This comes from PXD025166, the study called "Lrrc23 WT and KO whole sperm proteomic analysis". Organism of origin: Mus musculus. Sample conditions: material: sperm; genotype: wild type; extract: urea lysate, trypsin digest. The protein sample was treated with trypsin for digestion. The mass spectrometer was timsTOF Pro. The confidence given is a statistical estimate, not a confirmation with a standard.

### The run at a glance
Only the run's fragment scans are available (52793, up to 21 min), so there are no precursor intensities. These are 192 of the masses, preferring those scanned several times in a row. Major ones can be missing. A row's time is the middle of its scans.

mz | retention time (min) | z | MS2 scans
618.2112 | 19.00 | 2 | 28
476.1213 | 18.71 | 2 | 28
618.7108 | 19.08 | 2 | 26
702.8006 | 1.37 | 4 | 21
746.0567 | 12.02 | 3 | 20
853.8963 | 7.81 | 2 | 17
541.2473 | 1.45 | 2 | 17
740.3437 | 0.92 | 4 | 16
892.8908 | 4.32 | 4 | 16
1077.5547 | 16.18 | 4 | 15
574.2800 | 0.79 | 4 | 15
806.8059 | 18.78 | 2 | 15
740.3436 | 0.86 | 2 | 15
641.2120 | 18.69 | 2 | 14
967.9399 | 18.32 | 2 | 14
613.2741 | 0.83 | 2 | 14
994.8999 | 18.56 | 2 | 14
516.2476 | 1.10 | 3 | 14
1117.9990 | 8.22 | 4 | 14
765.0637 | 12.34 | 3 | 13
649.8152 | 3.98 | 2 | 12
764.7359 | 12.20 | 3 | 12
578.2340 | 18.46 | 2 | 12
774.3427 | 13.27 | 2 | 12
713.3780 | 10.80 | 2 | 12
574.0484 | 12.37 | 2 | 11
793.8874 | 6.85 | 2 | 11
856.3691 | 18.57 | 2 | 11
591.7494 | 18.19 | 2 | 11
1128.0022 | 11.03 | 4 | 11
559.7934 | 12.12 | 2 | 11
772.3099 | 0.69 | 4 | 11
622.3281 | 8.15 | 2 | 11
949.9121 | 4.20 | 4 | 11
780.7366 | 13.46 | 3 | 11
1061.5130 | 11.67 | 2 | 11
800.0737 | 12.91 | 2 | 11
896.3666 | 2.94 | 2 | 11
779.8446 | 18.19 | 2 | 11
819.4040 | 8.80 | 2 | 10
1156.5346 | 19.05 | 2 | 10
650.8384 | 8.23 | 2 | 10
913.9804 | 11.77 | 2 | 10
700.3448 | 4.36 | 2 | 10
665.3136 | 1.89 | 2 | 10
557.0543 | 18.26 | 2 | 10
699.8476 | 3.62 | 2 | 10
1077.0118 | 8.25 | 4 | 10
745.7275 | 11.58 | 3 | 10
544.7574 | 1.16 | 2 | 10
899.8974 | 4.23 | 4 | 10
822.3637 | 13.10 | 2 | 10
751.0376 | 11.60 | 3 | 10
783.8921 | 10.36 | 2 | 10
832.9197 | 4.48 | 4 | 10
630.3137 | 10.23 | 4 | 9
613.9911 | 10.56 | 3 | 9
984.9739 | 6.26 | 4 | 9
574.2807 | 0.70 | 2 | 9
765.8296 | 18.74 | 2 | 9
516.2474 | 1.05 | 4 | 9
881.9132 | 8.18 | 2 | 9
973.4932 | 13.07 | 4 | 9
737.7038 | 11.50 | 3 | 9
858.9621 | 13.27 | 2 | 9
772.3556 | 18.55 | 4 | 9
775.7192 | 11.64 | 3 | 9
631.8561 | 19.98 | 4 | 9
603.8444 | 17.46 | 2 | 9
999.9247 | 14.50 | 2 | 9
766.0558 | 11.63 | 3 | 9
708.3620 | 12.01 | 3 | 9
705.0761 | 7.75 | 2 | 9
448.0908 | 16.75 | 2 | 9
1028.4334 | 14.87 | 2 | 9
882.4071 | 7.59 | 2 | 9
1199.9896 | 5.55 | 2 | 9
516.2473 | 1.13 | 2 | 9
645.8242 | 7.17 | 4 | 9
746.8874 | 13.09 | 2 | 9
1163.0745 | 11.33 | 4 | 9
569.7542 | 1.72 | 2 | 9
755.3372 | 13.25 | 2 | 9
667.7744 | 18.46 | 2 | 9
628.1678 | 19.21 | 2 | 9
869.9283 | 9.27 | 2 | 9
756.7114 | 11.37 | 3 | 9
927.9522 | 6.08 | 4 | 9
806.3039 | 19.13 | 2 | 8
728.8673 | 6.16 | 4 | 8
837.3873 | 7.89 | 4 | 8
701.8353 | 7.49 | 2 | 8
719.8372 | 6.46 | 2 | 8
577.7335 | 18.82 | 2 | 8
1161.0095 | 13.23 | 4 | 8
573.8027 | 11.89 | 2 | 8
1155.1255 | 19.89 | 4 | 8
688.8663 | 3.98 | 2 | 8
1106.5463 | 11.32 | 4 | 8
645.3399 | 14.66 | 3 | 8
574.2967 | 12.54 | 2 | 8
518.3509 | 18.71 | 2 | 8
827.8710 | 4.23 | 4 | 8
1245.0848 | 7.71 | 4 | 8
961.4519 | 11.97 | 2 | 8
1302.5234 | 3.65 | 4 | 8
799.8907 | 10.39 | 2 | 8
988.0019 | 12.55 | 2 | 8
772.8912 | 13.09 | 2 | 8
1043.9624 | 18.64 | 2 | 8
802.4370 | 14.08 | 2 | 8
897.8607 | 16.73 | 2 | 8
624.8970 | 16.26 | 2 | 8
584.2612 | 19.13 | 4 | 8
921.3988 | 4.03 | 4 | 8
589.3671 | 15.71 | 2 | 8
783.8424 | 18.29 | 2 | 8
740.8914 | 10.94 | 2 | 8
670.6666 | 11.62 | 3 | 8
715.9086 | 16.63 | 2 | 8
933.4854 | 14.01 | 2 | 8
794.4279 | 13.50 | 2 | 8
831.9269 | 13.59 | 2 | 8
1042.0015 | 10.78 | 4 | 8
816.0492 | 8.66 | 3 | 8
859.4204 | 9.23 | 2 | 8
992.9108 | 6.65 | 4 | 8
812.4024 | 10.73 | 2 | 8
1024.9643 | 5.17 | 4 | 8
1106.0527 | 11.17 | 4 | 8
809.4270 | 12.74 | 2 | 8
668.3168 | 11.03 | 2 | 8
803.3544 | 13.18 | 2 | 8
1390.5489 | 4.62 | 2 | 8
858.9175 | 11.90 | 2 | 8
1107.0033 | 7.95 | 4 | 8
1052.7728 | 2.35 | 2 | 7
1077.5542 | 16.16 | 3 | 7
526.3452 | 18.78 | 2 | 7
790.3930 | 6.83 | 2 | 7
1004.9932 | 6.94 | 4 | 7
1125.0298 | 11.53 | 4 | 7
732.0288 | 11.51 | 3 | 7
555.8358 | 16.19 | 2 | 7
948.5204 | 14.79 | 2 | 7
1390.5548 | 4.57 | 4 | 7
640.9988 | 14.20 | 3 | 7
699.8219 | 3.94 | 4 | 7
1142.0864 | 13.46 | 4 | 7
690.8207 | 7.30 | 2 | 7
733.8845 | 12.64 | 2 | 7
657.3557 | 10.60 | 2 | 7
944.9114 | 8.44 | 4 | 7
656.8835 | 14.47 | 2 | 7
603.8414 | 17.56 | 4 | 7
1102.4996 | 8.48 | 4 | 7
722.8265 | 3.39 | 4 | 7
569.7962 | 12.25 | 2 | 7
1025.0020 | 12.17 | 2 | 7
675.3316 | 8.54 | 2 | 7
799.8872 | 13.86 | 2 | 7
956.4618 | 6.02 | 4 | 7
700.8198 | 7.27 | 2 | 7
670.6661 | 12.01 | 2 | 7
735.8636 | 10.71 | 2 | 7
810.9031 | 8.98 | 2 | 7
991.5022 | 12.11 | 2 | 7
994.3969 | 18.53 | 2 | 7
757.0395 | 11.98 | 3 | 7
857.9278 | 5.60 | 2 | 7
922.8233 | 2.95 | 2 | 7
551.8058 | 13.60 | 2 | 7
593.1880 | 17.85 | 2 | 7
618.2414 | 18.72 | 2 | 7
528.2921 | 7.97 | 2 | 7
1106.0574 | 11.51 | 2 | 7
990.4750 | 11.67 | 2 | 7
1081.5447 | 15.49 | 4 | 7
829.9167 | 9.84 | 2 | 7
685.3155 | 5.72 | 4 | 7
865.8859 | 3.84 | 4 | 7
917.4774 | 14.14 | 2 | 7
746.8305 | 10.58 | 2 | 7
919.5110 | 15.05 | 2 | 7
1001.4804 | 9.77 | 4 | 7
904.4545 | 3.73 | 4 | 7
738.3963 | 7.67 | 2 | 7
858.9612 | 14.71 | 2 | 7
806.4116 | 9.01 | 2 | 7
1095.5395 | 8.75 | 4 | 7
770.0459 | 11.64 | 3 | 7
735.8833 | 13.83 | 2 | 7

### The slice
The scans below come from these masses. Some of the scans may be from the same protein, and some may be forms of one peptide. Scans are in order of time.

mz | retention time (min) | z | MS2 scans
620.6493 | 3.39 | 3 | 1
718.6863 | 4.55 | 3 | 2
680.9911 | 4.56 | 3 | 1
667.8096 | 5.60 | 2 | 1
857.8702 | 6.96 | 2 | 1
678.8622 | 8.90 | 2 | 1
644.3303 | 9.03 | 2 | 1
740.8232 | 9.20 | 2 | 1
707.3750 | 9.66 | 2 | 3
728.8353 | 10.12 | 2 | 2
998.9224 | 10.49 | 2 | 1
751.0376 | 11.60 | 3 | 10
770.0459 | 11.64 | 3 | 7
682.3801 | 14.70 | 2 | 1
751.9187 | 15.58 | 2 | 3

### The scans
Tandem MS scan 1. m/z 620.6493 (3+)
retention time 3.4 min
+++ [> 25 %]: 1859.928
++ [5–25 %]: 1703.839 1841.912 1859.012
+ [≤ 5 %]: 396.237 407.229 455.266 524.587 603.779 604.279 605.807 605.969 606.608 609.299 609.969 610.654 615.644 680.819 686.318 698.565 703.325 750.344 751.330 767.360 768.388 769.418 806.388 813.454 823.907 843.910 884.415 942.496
Best candidate: [+57.0215]-RLQSIGTENTEENRR
Estimated confidence: low
From: Fructose-bisphosphate aldolase A (Aldoa, P05064), if the peptide is right
Fragment ions:
ion	m/z
b(7)^2+	407.229
b(3)	455.266
y(5)-17	686.318
y(12)^2+	703.325
y(13)^2+	767.360
b(7)	813.454
y(14)^2+	823.907
b(8)	942.496
precursor	1859.928

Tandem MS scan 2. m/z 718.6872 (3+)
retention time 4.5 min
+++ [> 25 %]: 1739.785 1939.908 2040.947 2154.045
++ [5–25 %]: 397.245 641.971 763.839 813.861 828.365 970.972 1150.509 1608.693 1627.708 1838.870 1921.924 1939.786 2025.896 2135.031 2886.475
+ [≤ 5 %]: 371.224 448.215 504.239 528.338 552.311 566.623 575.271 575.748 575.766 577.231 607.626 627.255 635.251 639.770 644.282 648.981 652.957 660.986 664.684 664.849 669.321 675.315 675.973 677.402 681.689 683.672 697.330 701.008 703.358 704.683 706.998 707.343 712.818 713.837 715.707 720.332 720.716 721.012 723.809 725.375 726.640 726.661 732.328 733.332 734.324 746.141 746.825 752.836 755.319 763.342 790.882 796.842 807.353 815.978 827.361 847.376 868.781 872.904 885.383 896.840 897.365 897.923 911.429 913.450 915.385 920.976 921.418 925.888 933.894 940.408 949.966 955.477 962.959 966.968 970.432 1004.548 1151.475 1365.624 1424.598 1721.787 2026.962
Best candidate: LTTVLTTHHHWDHAGGNEK
Estimated confidence: high
From: Hydroxyacylglutathione hydrolase, mitochondrial (Hagh, Q99KB8)
Fragment ions:
ion	m/z
b(4)-18	397.245
y(5)	504.239
b(5)	528.338
y(6)	575.271
y(10)^2+	575.748
y(11)^2+	644.282
y(12)^2+	712.818
y(13)^2+	763.342
y(14)^2+	813.861
y(8)	827.361
y(16)-17^2+	911.429
b(9)	1004.548
y(10)	1150.509
y(12)	1424.598
y(14)-18	1608.693
y(15)-18	1721.787
y(15)	1739.785
y(16)	1838.870
y(17)-18	1921.924
y(17)	1939.908
y(18)	2040.947
precursor	2154.045

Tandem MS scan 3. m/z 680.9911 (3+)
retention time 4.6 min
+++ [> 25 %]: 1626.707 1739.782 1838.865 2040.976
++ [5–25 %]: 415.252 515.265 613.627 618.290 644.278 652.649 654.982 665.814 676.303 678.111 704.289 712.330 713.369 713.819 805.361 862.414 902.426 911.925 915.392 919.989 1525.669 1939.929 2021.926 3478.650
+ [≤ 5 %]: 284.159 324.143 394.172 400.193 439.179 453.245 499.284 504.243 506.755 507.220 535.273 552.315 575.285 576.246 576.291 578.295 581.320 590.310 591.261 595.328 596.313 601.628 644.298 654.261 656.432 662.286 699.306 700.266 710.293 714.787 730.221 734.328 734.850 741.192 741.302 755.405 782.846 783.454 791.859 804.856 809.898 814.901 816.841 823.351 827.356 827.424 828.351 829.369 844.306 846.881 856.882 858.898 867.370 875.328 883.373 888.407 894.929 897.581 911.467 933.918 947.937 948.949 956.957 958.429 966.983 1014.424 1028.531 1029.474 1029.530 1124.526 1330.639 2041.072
Compared with scan 2, the neutral mass is about 113.09 Da lighter. Shared peaks include scan 2's y(5), y(6), y(8), y(11)^2+, y(15), y(16) and y(17). Moved by the same mass: scan 2's b(5) to 415.252 (b(4) here).
Best candidate: TTVLTTHHHWDHAGGNEK
Estimated confidence: high
From: Hydroxyacylglutathione hydrolase, mitochondrial (Hagh, Q99KB8)
Fragment ions:
ion	m/z
b(3)-18	284.159
b(4)	415.252
int LTTH	453.245
y(5)	504.243
y(9)^2+	507.220
y(6)	575.285
y(16)^3+	613.627
y(11)^2+	644.278
y(12)-17^2+	704.289
y(7)	712.330
y(14)-18^2+	804.856
y(14)-17^2+	805.361
y(8)	827.356
b(17)^2+	947.937
b(9)	1028.531
b(9) isotope	1029.530
y(13)	1525.669
y(14)	1626.707
y(15)	1739.782
y(16)	1838.865
y(17)	1939.929

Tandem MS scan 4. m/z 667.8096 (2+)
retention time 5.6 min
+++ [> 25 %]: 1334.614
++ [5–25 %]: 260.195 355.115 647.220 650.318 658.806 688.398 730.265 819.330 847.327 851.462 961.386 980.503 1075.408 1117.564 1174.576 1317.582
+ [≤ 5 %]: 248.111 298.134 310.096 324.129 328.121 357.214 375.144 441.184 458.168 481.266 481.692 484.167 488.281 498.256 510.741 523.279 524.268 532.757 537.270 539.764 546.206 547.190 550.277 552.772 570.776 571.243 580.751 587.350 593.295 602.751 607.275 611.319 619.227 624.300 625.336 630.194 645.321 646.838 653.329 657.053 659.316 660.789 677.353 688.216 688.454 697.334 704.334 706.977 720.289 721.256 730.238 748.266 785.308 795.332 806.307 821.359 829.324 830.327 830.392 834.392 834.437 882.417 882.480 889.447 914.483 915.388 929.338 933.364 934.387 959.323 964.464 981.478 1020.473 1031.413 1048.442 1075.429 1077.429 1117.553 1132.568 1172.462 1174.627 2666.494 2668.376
Best candidate: C[+57.0215]GHEYTVNNLK
Estimated confidence: high
From: Hydroxyacylglutathione hydrolase, mitochondrial (Hagh, Q99KB8)
Fragment ions:
ion	m/z
y(2)	260.195
int GHE	324.129
b(3)	355.115
y(3)-17	357.214
b(4)	484.167
y(4)	488.281
y(9)-18^2+	550.277
y(5)	587.350
a(5)	619.227
b(5)	647.220
precursor-18^2+	658.806
y(6)	688.398
b(6)-18	730.265
b(6)	748.266
b(7)-18	829.324
y(7)-17	834.437
b(7)	847.327
y(7)	851.462
b(8)	961.386
y(8)	980.503
b(9)	1075.429
y(9)	1117.564
y(10)	1174.576
precursor	1334.614

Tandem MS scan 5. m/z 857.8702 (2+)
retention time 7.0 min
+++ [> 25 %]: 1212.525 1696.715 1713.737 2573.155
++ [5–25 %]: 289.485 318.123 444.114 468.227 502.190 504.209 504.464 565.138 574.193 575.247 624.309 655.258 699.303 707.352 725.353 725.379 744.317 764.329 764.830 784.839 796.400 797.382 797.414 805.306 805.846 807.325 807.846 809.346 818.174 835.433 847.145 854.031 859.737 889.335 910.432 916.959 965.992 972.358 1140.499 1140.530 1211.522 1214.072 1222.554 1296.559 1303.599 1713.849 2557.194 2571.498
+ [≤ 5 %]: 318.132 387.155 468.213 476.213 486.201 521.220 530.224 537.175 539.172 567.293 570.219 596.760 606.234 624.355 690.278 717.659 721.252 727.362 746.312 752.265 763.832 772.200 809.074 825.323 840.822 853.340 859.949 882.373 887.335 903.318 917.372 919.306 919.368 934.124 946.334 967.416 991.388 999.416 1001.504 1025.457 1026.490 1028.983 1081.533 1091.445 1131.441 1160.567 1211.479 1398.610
Best candidate: TSEWADDNATGVTGGPH
Estimated confidence: high
From: Sperm-associated antigen 4 protein (Spag4, Q9JJF2)
Fragment ions:
ion	m/z
b(3)	318.132
y(5)	468.227
a(4)	476.213
b(4)-18	486.201
b(4)	504.209
y(6)	567.293
b(5)	575.247
y(7)	624.309
b(6)	690.278
y(14)^2+	699.303
y(8)-18	707.352
y(8)	725.353
y(15)^2+	763.832
y(9)	796.400
b(7)	805.306
y(10)	910.432
b(9)-18	972.358
y(11)	1025.457
b(10)	1091.445
b(11)-17	1131.441
y(12)	1140.499
y(13)	1211.522
y(13) isotope	1212.525

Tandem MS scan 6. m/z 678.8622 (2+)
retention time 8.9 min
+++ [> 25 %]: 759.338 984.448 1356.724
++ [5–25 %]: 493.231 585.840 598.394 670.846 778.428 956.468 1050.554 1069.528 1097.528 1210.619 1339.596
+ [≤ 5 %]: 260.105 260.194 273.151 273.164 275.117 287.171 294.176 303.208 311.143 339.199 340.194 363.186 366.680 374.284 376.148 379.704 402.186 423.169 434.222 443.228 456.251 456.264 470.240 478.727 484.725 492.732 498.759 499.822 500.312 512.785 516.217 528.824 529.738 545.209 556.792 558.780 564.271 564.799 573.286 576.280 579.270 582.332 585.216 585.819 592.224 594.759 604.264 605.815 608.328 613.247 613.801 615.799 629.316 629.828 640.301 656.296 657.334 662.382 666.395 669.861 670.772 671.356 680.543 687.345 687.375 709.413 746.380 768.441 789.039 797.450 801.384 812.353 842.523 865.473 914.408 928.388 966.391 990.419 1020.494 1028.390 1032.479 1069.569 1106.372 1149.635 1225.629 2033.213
Best candidate: ADDGRPFPQIIK
Estimated confidence: fairly high
From: a variant or close relative of Fructose-bisphosphate aldolase A (Aldoa, P05064)
Fragment ions:
ion	m/z
y(2)	260.194
int PFPQ	470.240
b(9)^2+	492.732
b(9)^2+ isotope	493.231
y(10)^2+	585.840
y(5)	598.394
b(11)^2+	605.815
precursor-18^2+	669.861
b(7)	759.338
y(7)	842.523
b(9)	984.448
b(10)	1097.528
b(11)	1210.619
precursor	1356.724

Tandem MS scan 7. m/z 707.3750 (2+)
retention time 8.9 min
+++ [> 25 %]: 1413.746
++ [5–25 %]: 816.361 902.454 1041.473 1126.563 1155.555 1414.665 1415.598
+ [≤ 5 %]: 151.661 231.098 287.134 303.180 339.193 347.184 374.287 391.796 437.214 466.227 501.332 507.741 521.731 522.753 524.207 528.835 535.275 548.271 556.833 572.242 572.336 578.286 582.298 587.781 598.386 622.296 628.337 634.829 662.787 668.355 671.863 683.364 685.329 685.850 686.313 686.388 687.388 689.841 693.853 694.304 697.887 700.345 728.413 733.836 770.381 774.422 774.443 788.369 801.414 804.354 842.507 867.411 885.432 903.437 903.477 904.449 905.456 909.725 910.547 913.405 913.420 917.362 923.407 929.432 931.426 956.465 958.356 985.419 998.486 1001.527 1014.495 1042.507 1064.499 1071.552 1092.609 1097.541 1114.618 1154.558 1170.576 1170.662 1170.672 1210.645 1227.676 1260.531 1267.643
Best candidate: unknown

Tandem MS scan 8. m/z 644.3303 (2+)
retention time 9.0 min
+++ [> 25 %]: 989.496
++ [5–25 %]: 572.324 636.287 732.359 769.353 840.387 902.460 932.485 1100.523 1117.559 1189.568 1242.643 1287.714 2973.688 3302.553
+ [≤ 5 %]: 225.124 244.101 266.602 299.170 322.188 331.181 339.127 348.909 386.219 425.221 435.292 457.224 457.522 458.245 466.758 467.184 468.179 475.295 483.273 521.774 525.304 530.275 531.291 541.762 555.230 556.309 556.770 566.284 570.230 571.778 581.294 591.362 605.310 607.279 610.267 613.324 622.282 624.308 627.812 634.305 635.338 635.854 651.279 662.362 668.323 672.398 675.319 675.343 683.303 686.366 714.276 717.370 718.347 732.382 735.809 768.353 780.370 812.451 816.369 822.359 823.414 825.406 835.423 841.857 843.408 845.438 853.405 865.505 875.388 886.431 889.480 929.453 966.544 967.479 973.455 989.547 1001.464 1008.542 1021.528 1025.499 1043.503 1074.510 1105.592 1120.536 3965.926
Best candidate: [+57.0215]-LQSGIC[+57.0215]HLFR
Estimated confidence: fairly high
From: Aspartate--tRNA ligase, cytoplasmic (Dars1, Q922B2)
Fragment ions:
ion	m/z
b(2)	299.170
y(2)	322.188
b(4)-18	425.221
b(5)	556.309
y(4)	572.324
precursor-18^2+	635.338
y(5)	732.359
a(7)	825.406
y(6)	845.438
b(7)	853.405
y(7)	902.460
y(8)	989.496
y(9)-17	1100.523
y(9)	1117.559

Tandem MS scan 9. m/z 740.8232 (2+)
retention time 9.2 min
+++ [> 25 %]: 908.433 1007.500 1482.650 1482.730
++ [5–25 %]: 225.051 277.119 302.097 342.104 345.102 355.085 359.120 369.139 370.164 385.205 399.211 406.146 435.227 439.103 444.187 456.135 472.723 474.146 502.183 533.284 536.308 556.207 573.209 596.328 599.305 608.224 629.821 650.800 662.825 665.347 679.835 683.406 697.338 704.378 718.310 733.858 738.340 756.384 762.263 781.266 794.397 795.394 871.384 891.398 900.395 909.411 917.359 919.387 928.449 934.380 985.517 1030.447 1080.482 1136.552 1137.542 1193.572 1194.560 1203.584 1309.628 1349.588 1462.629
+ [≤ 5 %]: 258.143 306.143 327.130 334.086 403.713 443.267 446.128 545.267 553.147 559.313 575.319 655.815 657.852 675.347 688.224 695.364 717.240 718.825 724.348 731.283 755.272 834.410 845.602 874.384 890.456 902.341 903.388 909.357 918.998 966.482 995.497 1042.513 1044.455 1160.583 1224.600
Best candidate: DGDGEVNEEEFLK
Estimated confidence: high
From: Centrin-1 (Cetn1, P41209)
Fragment ions:
ion	m/z
int DGE	302.097
b(4)	345.102
int GDGE	359.120
b(5)-18	456.135
b(5)	474.146
y(4)	536.308
b(6)	573.209
y(5)	665.347
y(6)	794.397
y(7)-17	891.398
y(7)	908.433
y(8)	1007.500
y(9)	1136.552
y(10)	1193.572

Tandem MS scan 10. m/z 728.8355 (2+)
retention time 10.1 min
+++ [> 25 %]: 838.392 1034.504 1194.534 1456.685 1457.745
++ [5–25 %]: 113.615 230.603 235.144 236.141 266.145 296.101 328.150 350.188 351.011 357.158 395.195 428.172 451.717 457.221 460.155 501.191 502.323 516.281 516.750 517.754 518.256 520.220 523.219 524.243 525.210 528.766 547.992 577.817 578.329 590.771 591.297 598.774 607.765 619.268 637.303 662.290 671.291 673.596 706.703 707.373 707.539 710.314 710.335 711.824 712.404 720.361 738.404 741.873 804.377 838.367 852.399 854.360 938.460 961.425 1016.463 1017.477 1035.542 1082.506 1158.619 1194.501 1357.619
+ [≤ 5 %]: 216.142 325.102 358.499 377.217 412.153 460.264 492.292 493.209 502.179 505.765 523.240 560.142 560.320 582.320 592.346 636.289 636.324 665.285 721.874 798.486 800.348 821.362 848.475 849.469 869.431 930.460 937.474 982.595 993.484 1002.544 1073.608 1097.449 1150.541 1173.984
Best candidate: VYC[+57.0215]PVQWEYGR
Estimated confidence: high
From: Glutamine--tRNA ligase (Qars1, Q8BML9)
Fragment ions:
ion	m/z
a(2)	235.144
int C[+57.0215]PV	357.158
y(8)^2+	517.754
b(4)	520.220
y(4)	524.243
y(5)	710.335
y(6)-17	821.362
y(6)	838.392
y(8)-17	1017.477
y(8)	1034.504
y(9)	1194.534
y(10)	1357.619

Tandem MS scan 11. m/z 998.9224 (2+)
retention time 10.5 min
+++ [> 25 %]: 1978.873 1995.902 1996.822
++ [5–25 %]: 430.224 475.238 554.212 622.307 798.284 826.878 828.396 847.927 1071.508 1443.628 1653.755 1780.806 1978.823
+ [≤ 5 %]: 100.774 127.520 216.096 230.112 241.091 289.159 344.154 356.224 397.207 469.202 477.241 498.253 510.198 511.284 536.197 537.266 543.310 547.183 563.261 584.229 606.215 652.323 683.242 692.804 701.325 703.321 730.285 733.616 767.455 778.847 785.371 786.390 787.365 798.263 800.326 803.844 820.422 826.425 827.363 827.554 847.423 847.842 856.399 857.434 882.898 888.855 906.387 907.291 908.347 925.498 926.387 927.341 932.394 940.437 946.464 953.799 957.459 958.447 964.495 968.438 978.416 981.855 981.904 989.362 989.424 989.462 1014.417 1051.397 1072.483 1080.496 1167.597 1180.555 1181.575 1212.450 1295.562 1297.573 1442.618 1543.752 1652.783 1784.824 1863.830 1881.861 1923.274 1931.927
Best candidate: TSSDYEDQNTAYFWNR
Estimated confidence: fairly high
From: Sperm-associated antigen 4 protein (Spag4, Q9JJF2)
Fragment ions:
ion	m/z
y(2)	289.159
y(3)	475.238
b(5)-18	536.197
b(5)	554.212
y(4)	622.307
b(6)	683.242
y(5)	785.371
b(7)	798.284
y(12)^2+	803.844
y(6)	856.399
y(7)-17	940.437
y(7)	957.459
y(8)	1071.508
b(11)	1212.450
y(10)-17	1297.573
y(11)	1443.628
precursor	1996.822
Probable co-eluting peptide: NTQPIM[+15.9949]DTDGSYFIYSK [z=2] - b(2) 216.096, b(3) 344.154, y(3) 397.207, b(6) 701.325, y(6) 820.422, y(10) 1180.555, y(12) 1442.618, y(15) 1780.806, y(16) 1881.861

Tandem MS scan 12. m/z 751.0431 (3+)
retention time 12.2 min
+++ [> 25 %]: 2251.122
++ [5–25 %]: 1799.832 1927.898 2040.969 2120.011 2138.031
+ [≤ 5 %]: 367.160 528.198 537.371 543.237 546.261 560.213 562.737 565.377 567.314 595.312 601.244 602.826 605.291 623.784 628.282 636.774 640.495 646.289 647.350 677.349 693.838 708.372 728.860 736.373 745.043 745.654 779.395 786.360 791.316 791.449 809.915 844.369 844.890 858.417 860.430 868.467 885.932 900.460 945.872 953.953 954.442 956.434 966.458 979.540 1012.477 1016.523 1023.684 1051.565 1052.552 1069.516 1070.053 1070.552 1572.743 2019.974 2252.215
Best candidate: LPLQLDDAIRPEVEGEEDGR
Estimated confidence: high
From: Aspartate--tRNA ligase, cytoplasmic (Dars1, Q922B2)
Fragment ions:
ion	m/z
a(5)	537.371
b(5)	565.377
int PLQLD	567.314
y(11)-17^2+	628.282
y(13)^2+	728.860
precursor-18^3+	745.043
y(14)^2+	786.360
y(7)	791.316
b(9)	979.540
y(18)-17^2+	1012.477
y(19)^2+	1069.516
y(16)	1799.832
y(17)	1927.898
b(18)	2019.974
y(18)	2040.969
y(19)-18	2120.011
y(19)	2138.031
precursor	2251.122

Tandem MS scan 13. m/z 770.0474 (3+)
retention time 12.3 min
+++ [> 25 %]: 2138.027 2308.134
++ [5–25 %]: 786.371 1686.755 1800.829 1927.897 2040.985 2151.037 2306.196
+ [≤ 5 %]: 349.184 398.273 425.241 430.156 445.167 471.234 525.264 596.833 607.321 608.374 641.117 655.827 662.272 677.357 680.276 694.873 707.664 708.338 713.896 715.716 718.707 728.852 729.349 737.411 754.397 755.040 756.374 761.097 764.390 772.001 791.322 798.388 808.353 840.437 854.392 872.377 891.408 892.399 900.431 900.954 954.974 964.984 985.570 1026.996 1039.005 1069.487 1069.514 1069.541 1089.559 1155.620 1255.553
Against scan 12, the neutral mass is about 57.01 Da heavier. The peaks in common include scan 12's y(7), y(13)^2+, y(14)^2+, y(17), y(18), y(19) and y(19)^2+.
Best candidate: [+57.0215]-LPLQLDDAIRPEVEGEEDGR
Estimated confidence: fairly high
From: Aspartate--tRNA ligase, cytoplasmic (Dars1, Q922B2)
Fragment ions:
ion	m/z
b(10)^2+	596.833
y(6)	662.272
y(13)^2+	728.852
b(6)	737.411
precursor-17^3+	764.390
y(14)^2+	786.371
y(7)	791.322
y(8)-18	872.377
y(16)-18^2+	891.408
y(16)^2+	900.431
b(18)^2+	1039.005
y(19)^2+	1069.514
y(11)-17	1255.553
y(15)	1686.755
y(17)	1927.897
y(18)	2040.985
y(19)	2138.027
precursor	2308.134

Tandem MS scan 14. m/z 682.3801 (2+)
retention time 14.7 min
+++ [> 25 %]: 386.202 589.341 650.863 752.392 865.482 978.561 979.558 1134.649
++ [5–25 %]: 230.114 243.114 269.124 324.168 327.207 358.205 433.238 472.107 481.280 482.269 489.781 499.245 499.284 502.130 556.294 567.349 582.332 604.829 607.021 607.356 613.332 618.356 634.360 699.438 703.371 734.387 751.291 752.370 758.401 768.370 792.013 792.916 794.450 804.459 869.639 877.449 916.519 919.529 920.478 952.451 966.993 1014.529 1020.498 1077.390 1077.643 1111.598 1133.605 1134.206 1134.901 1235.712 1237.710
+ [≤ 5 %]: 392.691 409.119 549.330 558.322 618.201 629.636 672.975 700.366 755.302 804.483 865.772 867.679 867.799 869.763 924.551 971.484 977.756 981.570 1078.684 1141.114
Best candidate: [+57.0215]-ATGVLLYDLVSR
Estimated confidence: medium
From: Glutamine--tRNA ligase (Qars1, Q8BML9), if the peptide is right
Fragment ions:
ion	m/z
b(2)	230.114
b(3)-18	269.124
a(4)	358.205
b(4)	386.202
y(7)^2+	433.238
b(5)-18	481.280
y(8)^2+	489.781
b(5)	499.284
y(5)	589.341
y(11)^2+	618.356
y(6)-18	734.387
y(6)	752.392
y(7)	865.482
y(8)	978.561
y(8) isotope	979.558
y(9)	1077.643
y(10)	1134.649
y(11)	1235.712

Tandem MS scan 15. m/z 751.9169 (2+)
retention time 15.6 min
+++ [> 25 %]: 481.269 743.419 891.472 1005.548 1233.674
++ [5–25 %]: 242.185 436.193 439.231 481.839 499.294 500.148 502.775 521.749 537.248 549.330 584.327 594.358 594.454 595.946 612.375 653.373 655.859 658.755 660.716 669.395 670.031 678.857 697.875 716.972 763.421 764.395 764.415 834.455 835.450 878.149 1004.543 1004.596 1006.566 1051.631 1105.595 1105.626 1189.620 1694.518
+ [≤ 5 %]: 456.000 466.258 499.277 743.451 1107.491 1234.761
Best candidate: [+57.0215]-VLQTLGALLTTC[+57.0215]R
Estimated confidence: medium
From: Nucleotide exchange factor SIL1 (Sil1, Q9EPK6), if the peptide is right
Fragment ions:
ion	m/z
a(2)	242.185
y(3)	436.193
b(4)-18	481.269
b(4)	499.294
y(9)^2+	502.775
y(4)	537.248
b(5)-18	594.358
b(5)	612.375
b(6)	669.395
precursor-17^2+	743.419
y(6)	763.421
y(7)	834.455
y(8)	891.472
y(9)	1004.543
y(10)	1105.595
y(11)	1233.674

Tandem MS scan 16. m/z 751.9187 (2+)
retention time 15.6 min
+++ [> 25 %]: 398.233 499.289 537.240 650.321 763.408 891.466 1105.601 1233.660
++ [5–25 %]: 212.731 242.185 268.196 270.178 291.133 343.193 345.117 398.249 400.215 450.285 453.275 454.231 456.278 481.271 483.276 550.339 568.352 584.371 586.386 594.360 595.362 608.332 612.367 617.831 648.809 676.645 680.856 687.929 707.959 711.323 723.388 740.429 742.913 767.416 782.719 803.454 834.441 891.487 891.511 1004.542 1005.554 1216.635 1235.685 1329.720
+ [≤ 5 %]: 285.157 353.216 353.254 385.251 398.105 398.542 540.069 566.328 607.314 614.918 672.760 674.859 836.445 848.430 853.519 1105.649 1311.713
Best candidate: [+57.0215]-VLQTLGALLTTC[+57.0215]R
Estimated confidence: medium
From: Nucleotide exchange factor SIL1 (Sil1, Q9EPK6), if the peptide is right
Fragment ions:
ion	m/z
a(2)	242.185
b(2)	270.178
int LQT	343.193
b(3)	398.233
int QTLG	400.215
int LQTL	456.278
b(4)-18	481.271
b(4)	499.289
y(4)	537.240
a(5)	584.371
b(5)-18	594.360
y(11)-18^2+	608.332
b(5)	612.367
y(5)	650.321
b(7)-17	723.388
b(7)	740.429
precursor-18^2+	742.913
y(6)	763.408
y(7)	834.441
b(8)	853.519
y(8)	891.466
y(9)	1004.542
y(10)	1105.601
y(11)-17	1216.635
y(11)	1233.660
b(12)-17	1311.713
y(12)-17	1329.720

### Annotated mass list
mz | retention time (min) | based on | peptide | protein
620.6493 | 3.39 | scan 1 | [+57.0215]-RLQSIGTENTEENRR (only a guess) | Aldoa, if the peptide is right
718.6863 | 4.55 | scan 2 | LTTVLTTHHHWDHAGGNEK | Hagh
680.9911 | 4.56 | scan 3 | TTVLTTHHHWDHAGGNEK | Hagh
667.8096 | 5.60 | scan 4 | C[+57.0215]GHEYTVNNLK | Hagh
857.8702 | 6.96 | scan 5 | TSEWADDNATGVTGGPH | Spag4
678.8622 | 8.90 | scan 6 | ADDGRPFPQIIK | a variant or close relative of Aldoa
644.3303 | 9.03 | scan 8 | [+57.0215]-LQSGIC[+57.0215]HLFR | Dars1
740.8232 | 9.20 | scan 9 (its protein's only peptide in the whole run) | DGDGEVNEEEFLK | Cetn1 (rests on one peptide)
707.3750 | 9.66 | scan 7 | not assigned | -
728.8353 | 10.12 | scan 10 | VYC[+57.0215]PVQWEYGR | Qars1
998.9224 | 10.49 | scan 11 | TSSDYEDQNTAYFWNR | Spag4
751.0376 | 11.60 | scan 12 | LPLQLDDAIRPEVEGEEDGR | Dars1
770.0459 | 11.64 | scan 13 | [+57.0215]-LPLQLDDAIRPEVEGEEDGR | Dars1
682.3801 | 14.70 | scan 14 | [+57.0215]-ATGVLLYDLVSR (uncertain) | Qars1, if the peptide is right
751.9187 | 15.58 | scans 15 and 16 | [+57.0215]-VLQTLGALLTTC[+57.0215]R (uncertain) | Sil1, if the peptide is right

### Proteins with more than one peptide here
- Scans 2, 3 and 4: 3 peptides of Hydroxyacylglutathione hydrolase, mitochondrial (Hagh, Q99KB8). These scans cover residues 96-114 and 220-230 of its 309 residues.
- Scans 5 and 11: 2 peptides of Sperm-associated antigen 4 protein (Spag4, Q9JJF2). These scans cover residues 275-290 and 427-443 of its 443 residues.
- Scans 8, 12 and 13: 2 peptides of Aspartate--tRNA ligase, cytoplasmic (Dars1, Q922B2). These scans cover residues 152-171 and 198-207 of its 501 residues.